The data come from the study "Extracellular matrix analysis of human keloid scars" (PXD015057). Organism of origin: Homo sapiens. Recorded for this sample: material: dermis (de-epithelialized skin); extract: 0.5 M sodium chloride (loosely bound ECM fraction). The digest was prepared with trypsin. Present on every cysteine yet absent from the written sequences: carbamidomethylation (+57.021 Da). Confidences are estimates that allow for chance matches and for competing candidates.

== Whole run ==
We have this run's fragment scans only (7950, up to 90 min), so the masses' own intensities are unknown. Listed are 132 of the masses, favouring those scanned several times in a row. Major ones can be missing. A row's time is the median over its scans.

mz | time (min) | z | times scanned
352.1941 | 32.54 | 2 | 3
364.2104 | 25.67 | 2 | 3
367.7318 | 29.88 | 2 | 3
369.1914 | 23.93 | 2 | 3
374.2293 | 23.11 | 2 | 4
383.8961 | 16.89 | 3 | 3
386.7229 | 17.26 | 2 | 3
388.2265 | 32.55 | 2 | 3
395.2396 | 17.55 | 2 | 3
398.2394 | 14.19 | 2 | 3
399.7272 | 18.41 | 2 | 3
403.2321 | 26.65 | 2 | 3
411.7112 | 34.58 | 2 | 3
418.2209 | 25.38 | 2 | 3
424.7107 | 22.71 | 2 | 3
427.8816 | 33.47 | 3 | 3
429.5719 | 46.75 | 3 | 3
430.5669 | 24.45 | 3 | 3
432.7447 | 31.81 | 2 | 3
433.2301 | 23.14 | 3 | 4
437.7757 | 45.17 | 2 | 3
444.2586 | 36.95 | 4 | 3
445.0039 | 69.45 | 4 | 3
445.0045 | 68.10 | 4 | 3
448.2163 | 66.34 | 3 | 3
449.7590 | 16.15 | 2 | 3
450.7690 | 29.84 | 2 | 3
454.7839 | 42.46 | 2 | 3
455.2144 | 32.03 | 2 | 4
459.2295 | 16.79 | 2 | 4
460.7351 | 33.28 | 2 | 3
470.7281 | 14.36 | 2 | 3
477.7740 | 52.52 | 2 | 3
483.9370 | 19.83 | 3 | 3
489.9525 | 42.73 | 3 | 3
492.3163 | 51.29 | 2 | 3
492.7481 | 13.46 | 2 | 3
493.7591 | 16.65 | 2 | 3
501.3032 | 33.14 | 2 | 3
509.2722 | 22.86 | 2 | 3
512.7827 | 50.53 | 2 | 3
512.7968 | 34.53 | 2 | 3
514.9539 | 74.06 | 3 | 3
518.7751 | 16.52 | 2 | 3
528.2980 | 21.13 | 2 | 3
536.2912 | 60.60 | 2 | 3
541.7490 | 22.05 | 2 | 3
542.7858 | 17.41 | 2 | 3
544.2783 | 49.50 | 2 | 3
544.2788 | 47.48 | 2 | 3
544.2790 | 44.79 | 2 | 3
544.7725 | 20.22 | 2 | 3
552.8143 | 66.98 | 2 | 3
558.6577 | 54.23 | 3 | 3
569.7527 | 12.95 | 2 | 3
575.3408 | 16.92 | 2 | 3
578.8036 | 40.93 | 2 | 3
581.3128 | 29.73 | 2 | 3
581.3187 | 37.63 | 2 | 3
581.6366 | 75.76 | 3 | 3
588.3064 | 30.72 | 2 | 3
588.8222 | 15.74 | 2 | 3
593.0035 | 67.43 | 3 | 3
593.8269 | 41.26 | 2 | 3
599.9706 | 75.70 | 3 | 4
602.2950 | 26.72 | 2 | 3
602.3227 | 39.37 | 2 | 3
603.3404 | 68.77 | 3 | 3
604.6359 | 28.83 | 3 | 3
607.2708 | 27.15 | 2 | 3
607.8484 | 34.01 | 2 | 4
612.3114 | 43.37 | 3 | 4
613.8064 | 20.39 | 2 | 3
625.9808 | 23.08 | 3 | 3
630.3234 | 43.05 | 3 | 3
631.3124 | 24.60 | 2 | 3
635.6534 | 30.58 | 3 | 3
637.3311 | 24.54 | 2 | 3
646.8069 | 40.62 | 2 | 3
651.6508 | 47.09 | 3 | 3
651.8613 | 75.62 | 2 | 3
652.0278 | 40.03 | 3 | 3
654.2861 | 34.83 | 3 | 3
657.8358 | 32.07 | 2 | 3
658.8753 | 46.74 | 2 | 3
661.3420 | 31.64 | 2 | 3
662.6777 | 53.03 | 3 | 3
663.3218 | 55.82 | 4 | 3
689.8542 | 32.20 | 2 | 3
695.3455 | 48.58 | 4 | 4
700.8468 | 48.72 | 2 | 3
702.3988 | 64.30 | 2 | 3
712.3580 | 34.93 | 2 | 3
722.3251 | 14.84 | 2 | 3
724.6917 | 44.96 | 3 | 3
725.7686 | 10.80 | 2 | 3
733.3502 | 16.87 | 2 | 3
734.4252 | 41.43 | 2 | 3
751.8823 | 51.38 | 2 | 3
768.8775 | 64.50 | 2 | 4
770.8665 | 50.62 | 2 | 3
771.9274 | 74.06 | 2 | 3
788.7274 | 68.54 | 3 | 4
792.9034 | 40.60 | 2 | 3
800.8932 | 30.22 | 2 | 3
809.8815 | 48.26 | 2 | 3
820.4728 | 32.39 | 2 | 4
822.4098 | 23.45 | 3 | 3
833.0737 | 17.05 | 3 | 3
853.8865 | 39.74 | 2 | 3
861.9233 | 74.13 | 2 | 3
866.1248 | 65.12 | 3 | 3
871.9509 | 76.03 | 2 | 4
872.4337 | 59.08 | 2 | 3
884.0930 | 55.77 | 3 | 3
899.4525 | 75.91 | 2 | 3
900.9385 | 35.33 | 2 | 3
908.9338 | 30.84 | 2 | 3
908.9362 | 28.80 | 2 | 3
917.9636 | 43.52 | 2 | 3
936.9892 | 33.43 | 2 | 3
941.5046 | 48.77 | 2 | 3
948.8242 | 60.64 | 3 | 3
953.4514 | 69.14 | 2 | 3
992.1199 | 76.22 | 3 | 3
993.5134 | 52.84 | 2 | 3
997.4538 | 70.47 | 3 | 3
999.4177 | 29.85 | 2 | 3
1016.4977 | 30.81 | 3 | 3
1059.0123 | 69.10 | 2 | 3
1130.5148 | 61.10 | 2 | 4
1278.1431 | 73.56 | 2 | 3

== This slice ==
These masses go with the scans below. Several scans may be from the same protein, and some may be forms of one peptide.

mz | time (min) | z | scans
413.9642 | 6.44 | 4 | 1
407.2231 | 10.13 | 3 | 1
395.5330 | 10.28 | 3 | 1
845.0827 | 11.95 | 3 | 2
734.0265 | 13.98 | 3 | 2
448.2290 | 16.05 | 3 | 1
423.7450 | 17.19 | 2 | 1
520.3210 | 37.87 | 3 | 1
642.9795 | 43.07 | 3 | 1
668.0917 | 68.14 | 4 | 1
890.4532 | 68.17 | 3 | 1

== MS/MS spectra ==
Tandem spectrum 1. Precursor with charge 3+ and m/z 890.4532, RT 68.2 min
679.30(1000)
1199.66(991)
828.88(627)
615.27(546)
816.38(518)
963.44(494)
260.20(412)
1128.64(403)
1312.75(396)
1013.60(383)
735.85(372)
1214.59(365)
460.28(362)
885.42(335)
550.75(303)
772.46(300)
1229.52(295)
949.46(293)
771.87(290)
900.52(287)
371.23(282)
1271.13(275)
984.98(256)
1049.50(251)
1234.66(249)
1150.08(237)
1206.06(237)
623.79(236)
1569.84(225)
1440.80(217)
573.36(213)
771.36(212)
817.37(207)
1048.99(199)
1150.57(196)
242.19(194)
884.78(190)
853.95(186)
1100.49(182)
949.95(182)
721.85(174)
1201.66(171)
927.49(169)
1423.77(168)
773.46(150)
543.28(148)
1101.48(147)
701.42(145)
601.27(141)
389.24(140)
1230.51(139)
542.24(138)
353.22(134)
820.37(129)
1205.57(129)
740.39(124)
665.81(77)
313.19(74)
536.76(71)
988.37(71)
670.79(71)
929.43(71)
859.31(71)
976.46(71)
Peptide candidates:
1. KLEGDASDFHEQIADLQAQIAELK 99%
Labelled peaks: [(242.19, "b2"), (260.20, "y2"), (313.19, "QIA internal"), (353.22, "b3-H2O"), (371.23, "b3"), (389.24, "y3"), (460.28, "y4"), (542.24, "b10-NH3 2+"), (543.28, "b5"), (550.75, "b10 2+"), (573.36, "y5"), (615.27, "b11 2+"), (670.79, "b12-NH3 2+"), (679.30, "b12 2+"), (701.42, "y6"), (735.85, "b13 2+"), (771.36, "b14 2+"), (772.46, "y7"), (816.38, "b8"), (820.37, "b15-NH3 2+"), (828.88, "b15 2+"), (853.95, "y15 2+"), (884.78, "precursor-NH3 3+"), (885.42, "b16 2+"), (900.52, "y8"), (927.49, "y16 2+"), (949.46, "b17 2+"), (963.44, "b9"), (976.46, "b18-NH3 2+"), (984.98, "b18 2+"), (1013.60, "y9"), (1048.99, "b19 2+"), (1100.49, "b10"), (1128.64, "y10"), (1150.08, "y21 2+"), (1199.66, "y11"), (1205.57, "b22 2+"), (1206.06, "y22-NH3 2+"), (1214.59, "y22 2+"), (1271.13, "y23 2+"), (1312.75, "y12"), (1423.77, "y13-NH3"), (1440.80, "y13"), (1569.84, "y14")]

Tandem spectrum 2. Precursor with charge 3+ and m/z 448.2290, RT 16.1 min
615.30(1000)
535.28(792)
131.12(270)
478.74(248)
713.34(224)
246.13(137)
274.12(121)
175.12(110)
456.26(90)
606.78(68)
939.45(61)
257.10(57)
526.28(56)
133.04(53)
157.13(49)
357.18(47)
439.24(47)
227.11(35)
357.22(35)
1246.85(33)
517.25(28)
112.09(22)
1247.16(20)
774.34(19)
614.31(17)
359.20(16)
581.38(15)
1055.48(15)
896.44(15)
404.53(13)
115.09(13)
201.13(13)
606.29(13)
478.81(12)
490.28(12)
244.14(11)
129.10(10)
Peptide candidates:
1. LCLSRPCPPSR 99%
Labelled peaks: [(112.09, "immonium R-NH3"), (133.04, "immonium C(cam)"), (175.12, "y1"), (201.13, "LS internal"), (244.14, "y2-H2O"), (246.13, "a2"), (274.12, "b2"), (357.18, "y6 2+"), (357.22, "LSR internal"), (359.20, "y3"), (456.26, "y4"), (478.74, "y8 2+"), (517.25, "CLSR internal"), (526.28, "y9-H2O 2+"), (535.28, "y9 2+"), (606.29, "y10-H2O 2+"), (606.78, "y10-NH3 2+"), (615.30, "y10 2+"), (713.34, "y6"), (939.45, "y8-NH3")]

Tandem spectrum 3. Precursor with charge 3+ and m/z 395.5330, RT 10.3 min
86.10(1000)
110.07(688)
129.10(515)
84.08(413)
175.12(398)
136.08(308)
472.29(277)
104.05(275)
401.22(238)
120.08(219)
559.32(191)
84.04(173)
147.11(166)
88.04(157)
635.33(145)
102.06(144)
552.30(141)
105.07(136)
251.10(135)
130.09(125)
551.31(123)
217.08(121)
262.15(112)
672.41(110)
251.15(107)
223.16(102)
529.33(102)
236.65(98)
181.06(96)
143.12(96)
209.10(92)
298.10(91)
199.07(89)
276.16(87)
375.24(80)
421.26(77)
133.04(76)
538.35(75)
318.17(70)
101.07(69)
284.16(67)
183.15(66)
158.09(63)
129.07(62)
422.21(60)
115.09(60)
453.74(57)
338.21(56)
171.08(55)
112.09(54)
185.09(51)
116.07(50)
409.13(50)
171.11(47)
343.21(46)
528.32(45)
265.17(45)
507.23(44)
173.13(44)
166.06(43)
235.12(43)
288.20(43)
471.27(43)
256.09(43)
Peptide candidates:
1. SQCHLSPISR 99%
Labelled peaks: [(84.04, "immonium Q-NH3"), (86.10, "immonium L/I"), (101.07, "immonium Q"), (110.07, "immonium H"), (112.09, "immonium R-NH3"), (133.04, "immonium C(cam)"), (158.09, "y1-NH3"), (175.12, "y1"), (199.07, "b2-NH3"), (236.65, "y4 2+"), (262.15, "y2"), (375.24, "y3"), (472.29, "y4"), (559.32, "y5"), (672.41, "y6")]

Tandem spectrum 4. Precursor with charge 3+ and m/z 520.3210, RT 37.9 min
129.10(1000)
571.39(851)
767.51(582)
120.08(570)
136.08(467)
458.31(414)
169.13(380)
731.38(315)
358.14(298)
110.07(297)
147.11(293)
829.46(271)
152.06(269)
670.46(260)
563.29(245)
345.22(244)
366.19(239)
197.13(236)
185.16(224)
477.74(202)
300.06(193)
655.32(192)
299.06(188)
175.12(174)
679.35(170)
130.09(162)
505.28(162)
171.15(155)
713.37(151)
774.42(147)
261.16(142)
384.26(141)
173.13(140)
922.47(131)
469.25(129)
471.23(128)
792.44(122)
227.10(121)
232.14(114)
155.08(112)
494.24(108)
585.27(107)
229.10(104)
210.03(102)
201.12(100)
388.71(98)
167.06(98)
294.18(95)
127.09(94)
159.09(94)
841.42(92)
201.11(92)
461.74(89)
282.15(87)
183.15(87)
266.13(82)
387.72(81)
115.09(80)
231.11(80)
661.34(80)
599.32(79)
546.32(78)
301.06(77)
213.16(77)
Peptide candidates:
1. IDHQGKLPVLLLGR 99%
Labelled peaks: [(110.07, "immonium H"), (175.12, "y1"), (201.12, "a2"), (232.14, "y2"), (345.22, "y3"), (384.26, "y7 2+"), (387.72, "b7-H2O 2+"), (458.31, "y4"), (494.24, "b4"), (571.39, "y5"), (661.34, "b6-H2O"), (670.46, "y6"), (679.35, "b6"), (767.51, "y7"), (774.42, "b7-H2O"), (792.44, "b7")]

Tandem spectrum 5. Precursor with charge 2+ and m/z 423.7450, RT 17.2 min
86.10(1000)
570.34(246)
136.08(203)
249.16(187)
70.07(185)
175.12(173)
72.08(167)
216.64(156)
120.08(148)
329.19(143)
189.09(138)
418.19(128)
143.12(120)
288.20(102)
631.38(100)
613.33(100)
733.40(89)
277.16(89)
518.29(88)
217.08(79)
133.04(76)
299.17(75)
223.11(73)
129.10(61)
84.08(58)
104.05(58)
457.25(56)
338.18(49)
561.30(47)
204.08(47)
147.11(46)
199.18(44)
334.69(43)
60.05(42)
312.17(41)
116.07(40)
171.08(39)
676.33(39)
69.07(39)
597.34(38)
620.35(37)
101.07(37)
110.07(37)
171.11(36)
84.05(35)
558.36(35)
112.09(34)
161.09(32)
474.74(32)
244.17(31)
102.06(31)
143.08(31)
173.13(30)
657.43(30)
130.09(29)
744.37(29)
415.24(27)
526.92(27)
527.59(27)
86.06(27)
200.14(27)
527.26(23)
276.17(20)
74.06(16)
Peptide candidates:
1. IYLQPGR 99%
Labelled peaks: [(70.07, "immonium P"), (84.05, "immonium Q-NH3"), (86.10, "immonium L/I"), (101.07, "immonium Q"), (112.09, "immonium R-NH3"), (136.08, "immonium Y"), (175.12, "y1"), (249.16, "a2"), (277.16, "b2"), (312.17, "y3-NH3"), (329.19, "y3"), (457.25, "y4"), (518.29, "b4"), (570.34, "y5"), (597.34, "b5-H2O"), (733.40, "y6")]

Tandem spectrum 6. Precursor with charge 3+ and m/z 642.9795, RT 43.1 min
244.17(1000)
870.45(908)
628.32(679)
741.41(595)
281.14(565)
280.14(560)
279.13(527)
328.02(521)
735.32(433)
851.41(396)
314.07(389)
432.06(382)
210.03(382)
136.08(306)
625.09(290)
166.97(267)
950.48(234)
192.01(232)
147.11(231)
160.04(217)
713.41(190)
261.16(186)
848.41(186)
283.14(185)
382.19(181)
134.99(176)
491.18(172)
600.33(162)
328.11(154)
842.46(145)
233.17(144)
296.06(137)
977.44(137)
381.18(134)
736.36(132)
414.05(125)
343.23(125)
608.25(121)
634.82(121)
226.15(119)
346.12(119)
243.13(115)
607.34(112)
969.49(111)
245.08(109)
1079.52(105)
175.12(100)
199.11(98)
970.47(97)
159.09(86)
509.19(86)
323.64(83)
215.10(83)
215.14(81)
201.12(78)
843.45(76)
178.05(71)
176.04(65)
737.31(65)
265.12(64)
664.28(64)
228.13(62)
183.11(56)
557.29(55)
Peptide candidates:
1. FACYYPRVEYGFQVK 90%
Labelled peaks: [(136.08, "immonium Y"), (147.11, "y1"), (261.16, "y4 2+"), (741.41, "y6"), (870.45, "y7"), (969.49, "y8")]

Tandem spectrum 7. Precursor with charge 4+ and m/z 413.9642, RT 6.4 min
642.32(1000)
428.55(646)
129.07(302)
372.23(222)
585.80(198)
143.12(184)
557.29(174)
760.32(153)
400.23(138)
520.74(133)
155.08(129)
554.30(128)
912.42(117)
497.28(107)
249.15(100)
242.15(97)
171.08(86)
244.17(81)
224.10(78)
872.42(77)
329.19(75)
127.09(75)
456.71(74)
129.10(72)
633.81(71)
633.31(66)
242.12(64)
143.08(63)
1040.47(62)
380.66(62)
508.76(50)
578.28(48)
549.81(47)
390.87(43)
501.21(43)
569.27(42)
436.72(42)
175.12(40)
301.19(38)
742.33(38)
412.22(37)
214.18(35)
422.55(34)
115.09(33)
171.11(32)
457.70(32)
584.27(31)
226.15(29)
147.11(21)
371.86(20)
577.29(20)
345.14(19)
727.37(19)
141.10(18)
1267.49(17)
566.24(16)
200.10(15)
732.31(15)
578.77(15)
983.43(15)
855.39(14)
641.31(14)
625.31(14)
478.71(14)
Peptide candidates:
1. GAAGLP[+15.9949]GP[+15.9949]KGDRGDAGPK 75%
Labelled peaks: [(115.09, "AA-CO internal"), (127.09, "GP-CO internal"), (129.07, "b2"), (129.10, "y1-H2O"), (143.08, "AA internal"), (143.12, "GL-CO internal"), (147.11, "y1"), (155.08, "GP internal"), (171.08, "P[+15.9949]G internal"), (171.11, "GL internal"), (200.10, "b3"), (226.15, "y2-H2O"), (242.15, "P[+15.9949]K internal"), (244.17, "y2"), (301.19, "y3"), (371.86, "y11 3+"), (372.23, "y4"), (390.87, "y12 3+"), (412.22, "P[+15.9949]GP[+15.9949]K internal"), (428.55, "y13 3+"), (436.72, "y9 2+"), (557.29, "y11 2+"), (577.29, "y12-NH3 2+"), (584.27, "P[+15.9949]GP[+15.9949]KGD internal"), (585.80, "y12 2+"), (633.31, "y13-H2O 2+"), (633.81, "y13-NH3 2+"), (641.31, "b14 2+"), (642.32, "y13 2+"), (727.37, "y15 2+"), (855.39, "y9-NH3"), (872.42, "y9")]

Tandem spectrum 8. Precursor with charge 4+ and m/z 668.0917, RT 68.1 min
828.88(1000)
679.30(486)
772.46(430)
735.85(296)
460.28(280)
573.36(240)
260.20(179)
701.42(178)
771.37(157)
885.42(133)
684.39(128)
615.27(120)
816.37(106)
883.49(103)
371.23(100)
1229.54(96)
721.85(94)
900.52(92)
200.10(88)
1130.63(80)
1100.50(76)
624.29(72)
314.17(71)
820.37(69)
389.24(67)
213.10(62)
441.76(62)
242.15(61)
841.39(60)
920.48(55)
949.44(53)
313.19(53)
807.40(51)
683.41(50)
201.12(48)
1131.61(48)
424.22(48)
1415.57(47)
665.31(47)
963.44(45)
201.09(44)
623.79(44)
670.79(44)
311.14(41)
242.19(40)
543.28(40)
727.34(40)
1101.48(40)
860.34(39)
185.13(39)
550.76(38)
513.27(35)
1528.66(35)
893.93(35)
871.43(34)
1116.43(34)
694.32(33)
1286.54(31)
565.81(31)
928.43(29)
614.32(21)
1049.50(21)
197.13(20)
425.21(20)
Same neutral mass as scan 1, at another charge and at about the same time. The peaks in common include that scan's b17 2+, y2, y3, y4, y5, y6, y7 and y8.
Peptide candidates:
1. KLEGDASDFHEQIADLQAQIAELK 99%
Labelled peaks: [(185.13, "IA internal"), (200.10, "QA internal"), (201.09, "AE internal"), (242.15, "QI internal"), (242.19, "b2"), (260.20, "y2"), (313.19, "QIA internal"), (314.17, "IAE internal"), (371.23, "b3"), (389.24, "y3"), (441.76, "y8-H2O 2+"), (460.28, "y4"), (543.28, "b5"), (550.76, "b10 2+"), (573.36, "y5"), (614.32, "b6"), (615.27, "b11 2+"), (670.79, "b12-NH3 2+"), (679.30, "b12 2+"), (683.41, "y6-H2O"), (684.39, "y6-NH3"), (701.42, "y6"), (727.34, "b13-NH3 2+"), (735.85, "b13 2+"), (771.37, "b14 2+"), (772.46, "y7"), (816.37, "b8"), (820.37, "b15-NH3 2+"), (828.88, "b15 2+"), (883.49, "y8-NH3"), (885.42, "b16 2+"), (900.52, "y8"), (949.44, "b17 2+"), (963.44, "b9"), (1100.50, "b10"), (1229.54, "b11")]

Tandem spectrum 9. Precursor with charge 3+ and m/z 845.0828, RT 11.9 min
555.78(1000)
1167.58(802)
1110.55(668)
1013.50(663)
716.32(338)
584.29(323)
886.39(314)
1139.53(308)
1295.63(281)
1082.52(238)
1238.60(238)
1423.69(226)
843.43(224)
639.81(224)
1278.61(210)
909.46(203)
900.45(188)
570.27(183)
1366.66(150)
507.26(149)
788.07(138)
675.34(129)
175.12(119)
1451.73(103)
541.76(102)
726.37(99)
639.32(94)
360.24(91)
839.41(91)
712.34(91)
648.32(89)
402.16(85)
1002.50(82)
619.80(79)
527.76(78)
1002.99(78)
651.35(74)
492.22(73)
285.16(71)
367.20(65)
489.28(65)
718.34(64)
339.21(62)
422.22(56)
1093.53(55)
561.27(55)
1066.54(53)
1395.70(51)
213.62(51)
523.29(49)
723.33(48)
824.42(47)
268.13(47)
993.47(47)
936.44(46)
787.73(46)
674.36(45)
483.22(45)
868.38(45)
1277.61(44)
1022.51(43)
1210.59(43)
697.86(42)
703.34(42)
Peptide candidates:
1. GDTGAKGEP[+15.9949]GPVGVQGPP[+15.9949]GPAGEEGKR 75%
Labelled peaks: [(175.12, "y1"), (268.13, "P[+15.9949]GP internal"), (285.16, "GVQ internal"), (360.24, "y3"), (367.20, "P[+15.9949]GPV internal"), (402.16, "b5"), (422.22, "y8 2+"), (483.22, "b11-H2O 2+"), (489.28, "y4"), (492.22, "b11 2+"), (507.26, "y10 2+"), (523.29, "P[+15.9949]GPVGV internal"), (541.76, "b12 2+"), (555.78, "y11 2+"), (561.27, "b13-H2O 2+"), (570.27, "b13 2+"), (584.29, "y12 2+"), (619.80, "b14 2+"), (639.32, "y13-H2O 2+"), (639.81, "y13-NH3 2+"), (648.32, "y13 2+"), (675.34, "y6"), (697.86, "y14 2+"), (703.34, "b16-H2O 2+"), (712.34, "b16 2+"), (716.32, "b8"), (726.37, "y15 2+"), (787.73, "y25 3+"), (824.42, "y17 2+"), (839.41, "precursor-NH3 3+"), (843.43, "y8"), (868.38, "b10-H2O"), (886.39, "b10"), (900.45, "y9"), (909.46, "y19 2+"), (1013.50, "y10"), (1066.54, "y22 2+"), (1082.52, "b12"), (1093.53, "y11-NH3"), (1110.55, "y11"), (1139.53, "b13"), (1167.58, "y12"), (1238.60, "b14"), (1277.61, "y13-H2O"), (1278.61, "y13-NH3"), (1295.63, "y13"), (1366.66, "b15"), (1395.70, "a16"), (1423.69, "b16"), (1451.73, "y15")]

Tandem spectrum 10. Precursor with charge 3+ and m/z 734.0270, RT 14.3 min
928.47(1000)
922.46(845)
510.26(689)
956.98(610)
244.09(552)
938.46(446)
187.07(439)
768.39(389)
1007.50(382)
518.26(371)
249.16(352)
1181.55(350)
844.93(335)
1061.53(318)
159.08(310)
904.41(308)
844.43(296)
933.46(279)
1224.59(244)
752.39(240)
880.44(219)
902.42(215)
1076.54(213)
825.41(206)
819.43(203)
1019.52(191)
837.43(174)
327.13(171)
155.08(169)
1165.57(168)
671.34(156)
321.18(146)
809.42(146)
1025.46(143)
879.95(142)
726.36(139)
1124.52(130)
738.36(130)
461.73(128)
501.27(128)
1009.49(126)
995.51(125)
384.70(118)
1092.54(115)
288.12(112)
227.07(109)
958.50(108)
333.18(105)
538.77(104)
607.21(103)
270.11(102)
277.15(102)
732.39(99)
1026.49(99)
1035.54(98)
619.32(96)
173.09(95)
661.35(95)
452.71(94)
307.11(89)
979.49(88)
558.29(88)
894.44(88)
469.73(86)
Peptide candidates:
1. GETGPAGRP[+15.9949]GEVGPPGPP[+15.9949]GPAGEK 70%
Labelled peaks: [(155.08, "GP internal"), (159.08, "a2"), (187.07, "b2"), (270.11, "b3-H2O"), (288.12, "b3"), (327.13, "b4-H2O"), (333.18, "y3"), (384.70, "y8 2+"), (461.73, "y10 2+"), (501.27, "y5"), (510.26, "y11 2+"), (538.77, "y12 2+"), (558.29, "y6"), (671.34, "y7"), (726.36, "b8"), (768.39, "y8"), (825.41, "y9"), (844.43, "y18 2+"), (844.93, "y18 2+ M+1"), (879.95, "y19 2+"), (880.44, "y19 2+ M+1"), (922.46, "y10"), (928.47, "y20 2+"), (956.98, "y21 2+"), (1007.50, "y22 2+"), (1019.52, "y11"), (1025.46, "b11"), (1076.54, "y12"), (1124.52, "b12"), (1181.55, "b13")]

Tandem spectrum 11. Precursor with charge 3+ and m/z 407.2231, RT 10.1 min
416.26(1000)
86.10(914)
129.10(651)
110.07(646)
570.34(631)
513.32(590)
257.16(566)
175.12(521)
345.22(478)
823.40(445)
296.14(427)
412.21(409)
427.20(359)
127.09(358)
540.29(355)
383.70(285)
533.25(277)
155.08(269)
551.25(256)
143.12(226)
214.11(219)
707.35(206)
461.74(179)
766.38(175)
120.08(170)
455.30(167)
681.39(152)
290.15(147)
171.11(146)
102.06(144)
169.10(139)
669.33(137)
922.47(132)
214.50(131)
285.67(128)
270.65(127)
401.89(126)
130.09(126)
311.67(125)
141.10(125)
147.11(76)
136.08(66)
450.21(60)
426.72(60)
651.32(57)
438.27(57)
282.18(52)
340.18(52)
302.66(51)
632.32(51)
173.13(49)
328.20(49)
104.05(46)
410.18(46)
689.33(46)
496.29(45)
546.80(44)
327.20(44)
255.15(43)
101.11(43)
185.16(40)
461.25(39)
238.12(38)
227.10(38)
Peptide candidates:
1. TGHPGTVGPAGIR 99%
Labelled peaks: [(86.10, "immonium L/I"), (110.07, "immonium H"), (127.09, "PG-CO internal"), (141.10, "PA-CO internal"), (143.12, "GI-CO internal"), (155.08, "PG internal"), (169.10, "PA internal"), (171.11, "GI internal"), (175.12, "y1"), (257.16, "y5 2+"), (285.67, "y6 2+"), (296.14, "b3"), (328.20, "y3-NH3"), (345.22, "y3"), (416.26, "y4"), (450.21, "b5"), (496.29, "y5-NH3"), (513.32, "y5"), (533.25, "b6-H2O"), (551.25, "b6"), (570.34, "y6"), (689.33, "b8-H2O"), (707.35, "b8")]

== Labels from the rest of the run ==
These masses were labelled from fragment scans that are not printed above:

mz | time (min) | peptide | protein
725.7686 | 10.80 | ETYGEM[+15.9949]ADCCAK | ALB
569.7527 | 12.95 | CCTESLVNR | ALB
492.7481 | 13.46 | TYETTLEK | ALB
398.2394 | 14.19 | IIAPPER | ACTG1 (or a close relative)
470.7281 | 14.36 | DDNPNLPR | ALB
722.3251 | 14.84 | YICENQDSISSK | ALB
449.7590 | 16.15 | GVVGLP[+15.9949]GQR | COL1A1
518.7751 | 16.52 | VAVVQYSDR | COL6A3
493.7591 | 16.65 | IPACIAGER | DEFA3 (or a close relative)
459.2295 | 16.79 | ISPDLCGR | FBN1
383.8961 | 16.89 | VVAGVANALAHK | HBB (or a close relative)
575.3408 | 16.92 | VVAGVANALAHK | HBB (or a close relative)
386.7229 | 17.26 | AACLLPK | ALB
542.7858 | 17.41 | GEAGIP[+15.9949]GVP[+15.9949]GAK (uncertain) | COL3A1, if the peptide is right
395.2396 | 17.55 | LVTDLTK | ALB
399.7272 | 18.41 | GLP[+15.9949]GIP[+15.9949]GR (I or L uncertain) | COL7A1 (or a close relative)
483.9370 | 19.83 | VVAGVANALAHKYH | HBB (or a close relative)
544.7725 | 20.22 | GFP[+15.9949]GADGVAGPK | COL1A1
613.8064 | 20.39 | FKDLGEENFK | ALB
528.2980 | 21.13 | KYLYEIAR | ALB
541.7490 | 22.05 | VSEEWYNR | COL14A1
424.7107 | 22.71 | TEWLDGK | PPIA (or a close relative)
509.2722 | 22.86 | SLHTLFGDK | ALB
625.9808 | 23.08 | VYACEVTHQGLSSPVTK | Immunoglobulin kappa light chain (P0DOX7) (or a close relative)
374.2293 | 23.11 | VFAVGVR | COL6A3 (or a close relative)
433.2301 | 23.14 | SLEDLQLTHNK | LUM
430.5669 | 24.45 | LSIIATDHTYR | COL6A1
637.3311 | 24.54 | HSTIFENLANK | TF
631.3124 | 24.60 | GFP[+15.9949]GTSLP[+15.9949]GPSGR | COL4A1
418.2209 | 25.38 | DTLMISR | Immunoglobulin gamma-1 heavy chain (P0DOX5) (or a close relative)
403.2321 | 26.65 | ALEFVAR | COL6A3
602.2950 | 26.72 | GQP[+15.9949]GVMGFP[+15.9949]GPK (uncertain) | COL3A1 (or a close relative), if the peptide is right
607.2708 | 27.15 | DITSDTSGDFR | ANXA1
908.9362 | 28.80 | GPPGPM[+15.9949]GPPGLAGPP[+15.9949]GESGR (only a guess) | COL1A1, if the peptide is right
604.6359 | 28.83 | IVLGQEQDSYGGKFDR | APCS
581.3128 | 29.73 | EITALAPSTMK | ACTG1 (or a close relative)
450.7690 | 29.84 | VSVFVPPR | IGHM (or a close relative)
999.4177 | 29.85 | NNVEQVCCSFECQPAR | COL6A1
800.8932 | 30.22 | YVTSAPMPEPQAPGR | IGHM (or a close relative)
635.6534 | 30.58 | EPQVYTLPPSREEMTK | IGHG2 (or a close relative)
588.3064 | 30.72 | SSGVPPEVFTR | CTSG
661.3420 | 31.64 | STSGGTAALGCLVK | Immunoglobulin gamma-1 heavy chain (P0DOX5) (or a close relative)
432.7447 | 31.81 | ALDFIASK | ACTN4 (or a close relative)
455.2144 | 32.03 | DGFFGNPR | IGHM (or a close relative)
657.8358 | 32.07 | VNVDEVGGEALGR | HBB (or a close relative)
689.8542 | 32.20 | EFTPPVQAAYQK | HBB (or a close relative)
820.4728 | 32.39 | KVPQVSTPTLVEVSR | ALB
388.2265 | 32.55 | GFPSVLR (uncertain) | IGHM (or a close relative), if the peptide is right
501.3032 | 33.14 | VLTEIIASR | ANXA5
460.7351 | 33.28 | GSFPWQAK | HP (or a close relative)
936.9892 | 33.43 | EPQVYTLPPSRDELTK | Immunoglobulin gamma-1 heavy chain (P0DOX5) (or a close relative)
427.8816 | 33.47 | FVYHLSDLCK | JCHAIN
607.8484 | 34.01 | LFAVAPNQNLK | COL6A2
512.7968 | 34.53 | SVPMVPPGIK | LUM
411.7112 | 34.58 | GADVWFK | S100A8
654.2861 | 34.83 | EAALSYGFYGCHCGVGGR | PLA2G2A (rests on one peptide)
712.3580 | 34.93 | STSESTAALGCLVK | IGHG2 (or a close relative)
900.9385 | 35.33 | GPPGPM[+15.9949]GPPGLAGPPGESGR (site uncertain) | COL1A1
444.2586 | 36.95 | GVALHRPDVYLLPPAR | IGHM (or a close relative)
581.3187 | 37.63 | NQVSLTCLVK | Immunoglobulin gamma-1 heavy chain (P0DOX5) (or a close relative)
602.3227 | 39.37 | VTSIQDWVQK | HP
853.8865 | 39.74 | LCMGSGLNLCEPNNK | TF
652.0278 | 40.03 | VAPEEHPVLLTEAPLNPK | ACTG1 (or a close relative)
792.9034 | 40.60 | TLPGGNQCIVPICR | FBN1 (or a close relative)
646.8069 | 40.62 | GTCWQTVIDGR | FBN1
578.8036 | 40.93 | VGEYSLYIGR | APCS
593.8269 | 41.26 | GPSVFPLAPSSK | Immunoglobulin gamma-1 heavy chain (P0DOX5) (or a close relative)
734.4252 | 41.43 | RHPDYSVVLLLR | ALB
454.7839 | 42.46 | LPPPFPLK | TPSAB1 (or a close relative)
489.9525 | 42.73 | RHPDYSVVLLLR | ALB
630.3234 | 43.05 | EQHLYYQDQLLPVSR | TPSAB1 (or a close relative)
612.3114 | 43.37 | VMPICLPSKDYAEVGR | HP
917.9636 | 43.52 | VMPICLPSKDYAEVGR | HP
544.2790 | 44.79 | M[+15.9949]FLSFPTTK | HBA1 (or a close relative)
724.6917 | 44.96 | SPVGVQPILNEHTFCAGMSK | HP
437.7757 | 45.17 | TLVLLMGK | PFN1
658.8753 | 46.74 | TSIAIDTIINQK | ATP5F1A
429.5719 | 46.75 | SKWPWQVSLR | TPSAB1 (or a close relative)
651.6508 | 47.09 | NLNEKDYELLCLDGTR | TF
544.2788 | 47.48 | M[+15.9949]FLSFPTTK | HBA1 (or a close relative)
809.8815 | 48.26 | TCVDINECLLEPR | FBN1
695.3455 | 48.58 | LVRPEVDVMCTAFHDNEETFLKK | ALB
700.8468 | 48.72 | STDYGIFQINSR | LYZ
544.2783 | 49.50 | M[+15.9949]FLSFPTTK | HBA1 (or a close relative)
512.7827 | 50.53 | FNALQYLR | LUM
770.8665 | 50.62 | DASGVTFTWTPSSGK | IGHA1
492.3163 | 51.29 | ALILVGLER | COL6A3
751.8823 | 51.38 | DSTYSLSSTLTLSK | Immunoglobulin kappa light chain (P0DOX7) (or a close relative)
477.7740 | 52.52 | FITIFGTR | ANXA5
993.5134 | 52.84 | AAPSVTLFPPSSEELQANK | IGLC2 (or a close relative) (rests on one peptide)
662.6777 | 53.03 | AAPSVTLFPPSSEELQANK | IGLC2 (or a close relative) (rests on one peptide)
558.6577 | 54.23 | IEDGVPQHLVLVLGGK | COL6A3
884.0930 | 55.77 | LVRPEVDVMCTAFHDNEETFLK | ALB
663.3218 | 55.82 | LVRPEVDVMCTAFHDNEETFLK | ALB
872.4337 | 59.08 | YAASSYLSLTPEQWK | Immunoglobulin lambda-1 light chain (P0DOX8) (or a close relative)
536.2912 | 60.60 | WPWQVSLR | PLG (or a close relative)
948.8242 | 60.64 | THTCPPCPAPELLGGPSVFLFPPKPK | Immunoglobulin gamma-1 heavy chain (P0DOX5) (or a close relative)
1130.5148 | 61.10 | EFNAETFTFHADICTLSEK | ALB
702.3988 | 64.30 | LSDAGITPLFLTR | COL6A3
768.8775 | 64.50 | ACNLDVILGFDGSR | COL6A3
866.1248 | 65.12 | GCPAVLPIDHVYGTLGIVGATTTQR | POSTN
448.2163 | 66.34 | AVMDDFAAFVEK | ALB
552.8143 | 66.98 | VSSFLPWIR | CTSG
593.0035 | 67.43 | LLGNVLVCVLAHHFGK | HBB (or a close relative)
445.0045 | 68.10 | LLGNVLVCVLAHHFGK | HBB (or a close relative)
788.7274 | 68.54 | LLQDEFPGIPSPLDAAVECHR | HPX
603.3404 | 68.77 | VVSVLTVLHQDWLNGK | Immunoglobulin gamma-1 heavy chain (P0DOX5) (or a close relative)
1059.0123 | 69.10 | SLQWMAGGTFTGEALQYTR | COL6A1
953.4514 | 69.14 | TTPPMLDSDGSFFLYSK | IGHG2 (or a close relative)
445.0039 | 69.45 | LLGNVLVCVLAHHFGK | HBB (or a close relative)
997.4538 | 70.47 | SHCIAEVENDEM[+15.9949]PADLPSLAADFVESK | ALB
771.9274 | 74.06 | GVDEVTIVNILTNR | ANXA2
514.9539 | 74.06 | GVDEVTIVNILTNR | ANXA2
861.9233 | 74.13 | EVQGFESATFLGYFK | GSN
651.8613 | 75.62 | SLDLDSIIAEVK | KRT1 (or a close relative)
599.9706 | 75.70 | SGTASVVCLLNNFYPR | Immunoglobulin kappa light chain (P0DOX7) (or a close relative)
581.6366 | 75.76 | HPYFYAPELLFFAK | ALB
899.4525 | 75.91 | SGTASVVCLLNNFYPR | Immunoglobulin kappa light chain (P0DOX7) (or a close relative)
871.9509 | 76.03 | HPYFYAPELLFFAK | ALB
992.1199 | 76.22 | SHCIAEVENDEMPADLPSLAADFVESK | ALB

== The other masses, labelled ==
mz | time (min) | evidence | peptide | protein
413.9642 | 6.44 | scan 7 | GAAGLP[+15.9949]GP[+15.9949]KGDRGDAGPK (uncertain) | COL1A1, if the peptide is right
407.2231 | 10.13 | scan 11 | TGHPGTVGPAGIR | COL1A2
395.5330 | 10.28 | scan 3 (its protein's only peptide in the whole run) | SQCHLSPISR | IGFL3 (rests on one peptide)
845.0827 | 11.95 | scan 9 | GDTGAKGEP[+15.9949]GPVGVQGPP[+15.9949]GPAGEEGKR (uncertain) | COL1A1, if the peptide is right
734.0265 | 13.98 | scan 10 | GETGPAGRP[+15.9949]GEVGPPGPP[+15.9949]GPAGEK (uncertain) | COL1A1, if the peptide is right
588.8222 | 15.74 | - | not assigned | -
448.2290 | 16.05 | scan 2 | LCLSRPCPPSR | CCN5
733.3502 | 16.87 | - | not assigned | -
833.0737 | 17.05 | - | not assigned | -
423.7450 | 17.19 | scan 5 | IYLQPGR | ITIH2
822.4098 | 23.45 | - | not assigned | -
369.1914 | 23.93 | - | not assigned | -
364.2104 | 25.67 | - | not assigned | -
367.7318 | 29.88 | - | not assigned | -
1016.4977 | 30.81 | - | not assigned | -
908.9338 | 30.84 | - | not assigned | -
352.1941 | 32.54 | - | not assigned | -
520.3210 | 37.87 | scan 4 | IDHQGKLPVLLLGR | HTRA1
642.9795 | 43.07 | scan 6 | FACYYPRVEYGFQVK | C4B (or a close relative)
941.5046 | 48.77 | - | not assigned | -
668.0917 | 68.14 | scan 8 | KLEGDASDFHEQIADLQAQIAELK | MYH11
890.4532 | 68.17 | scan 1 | KLEGDASDFHEQIADLQAQIAELK | MYH11
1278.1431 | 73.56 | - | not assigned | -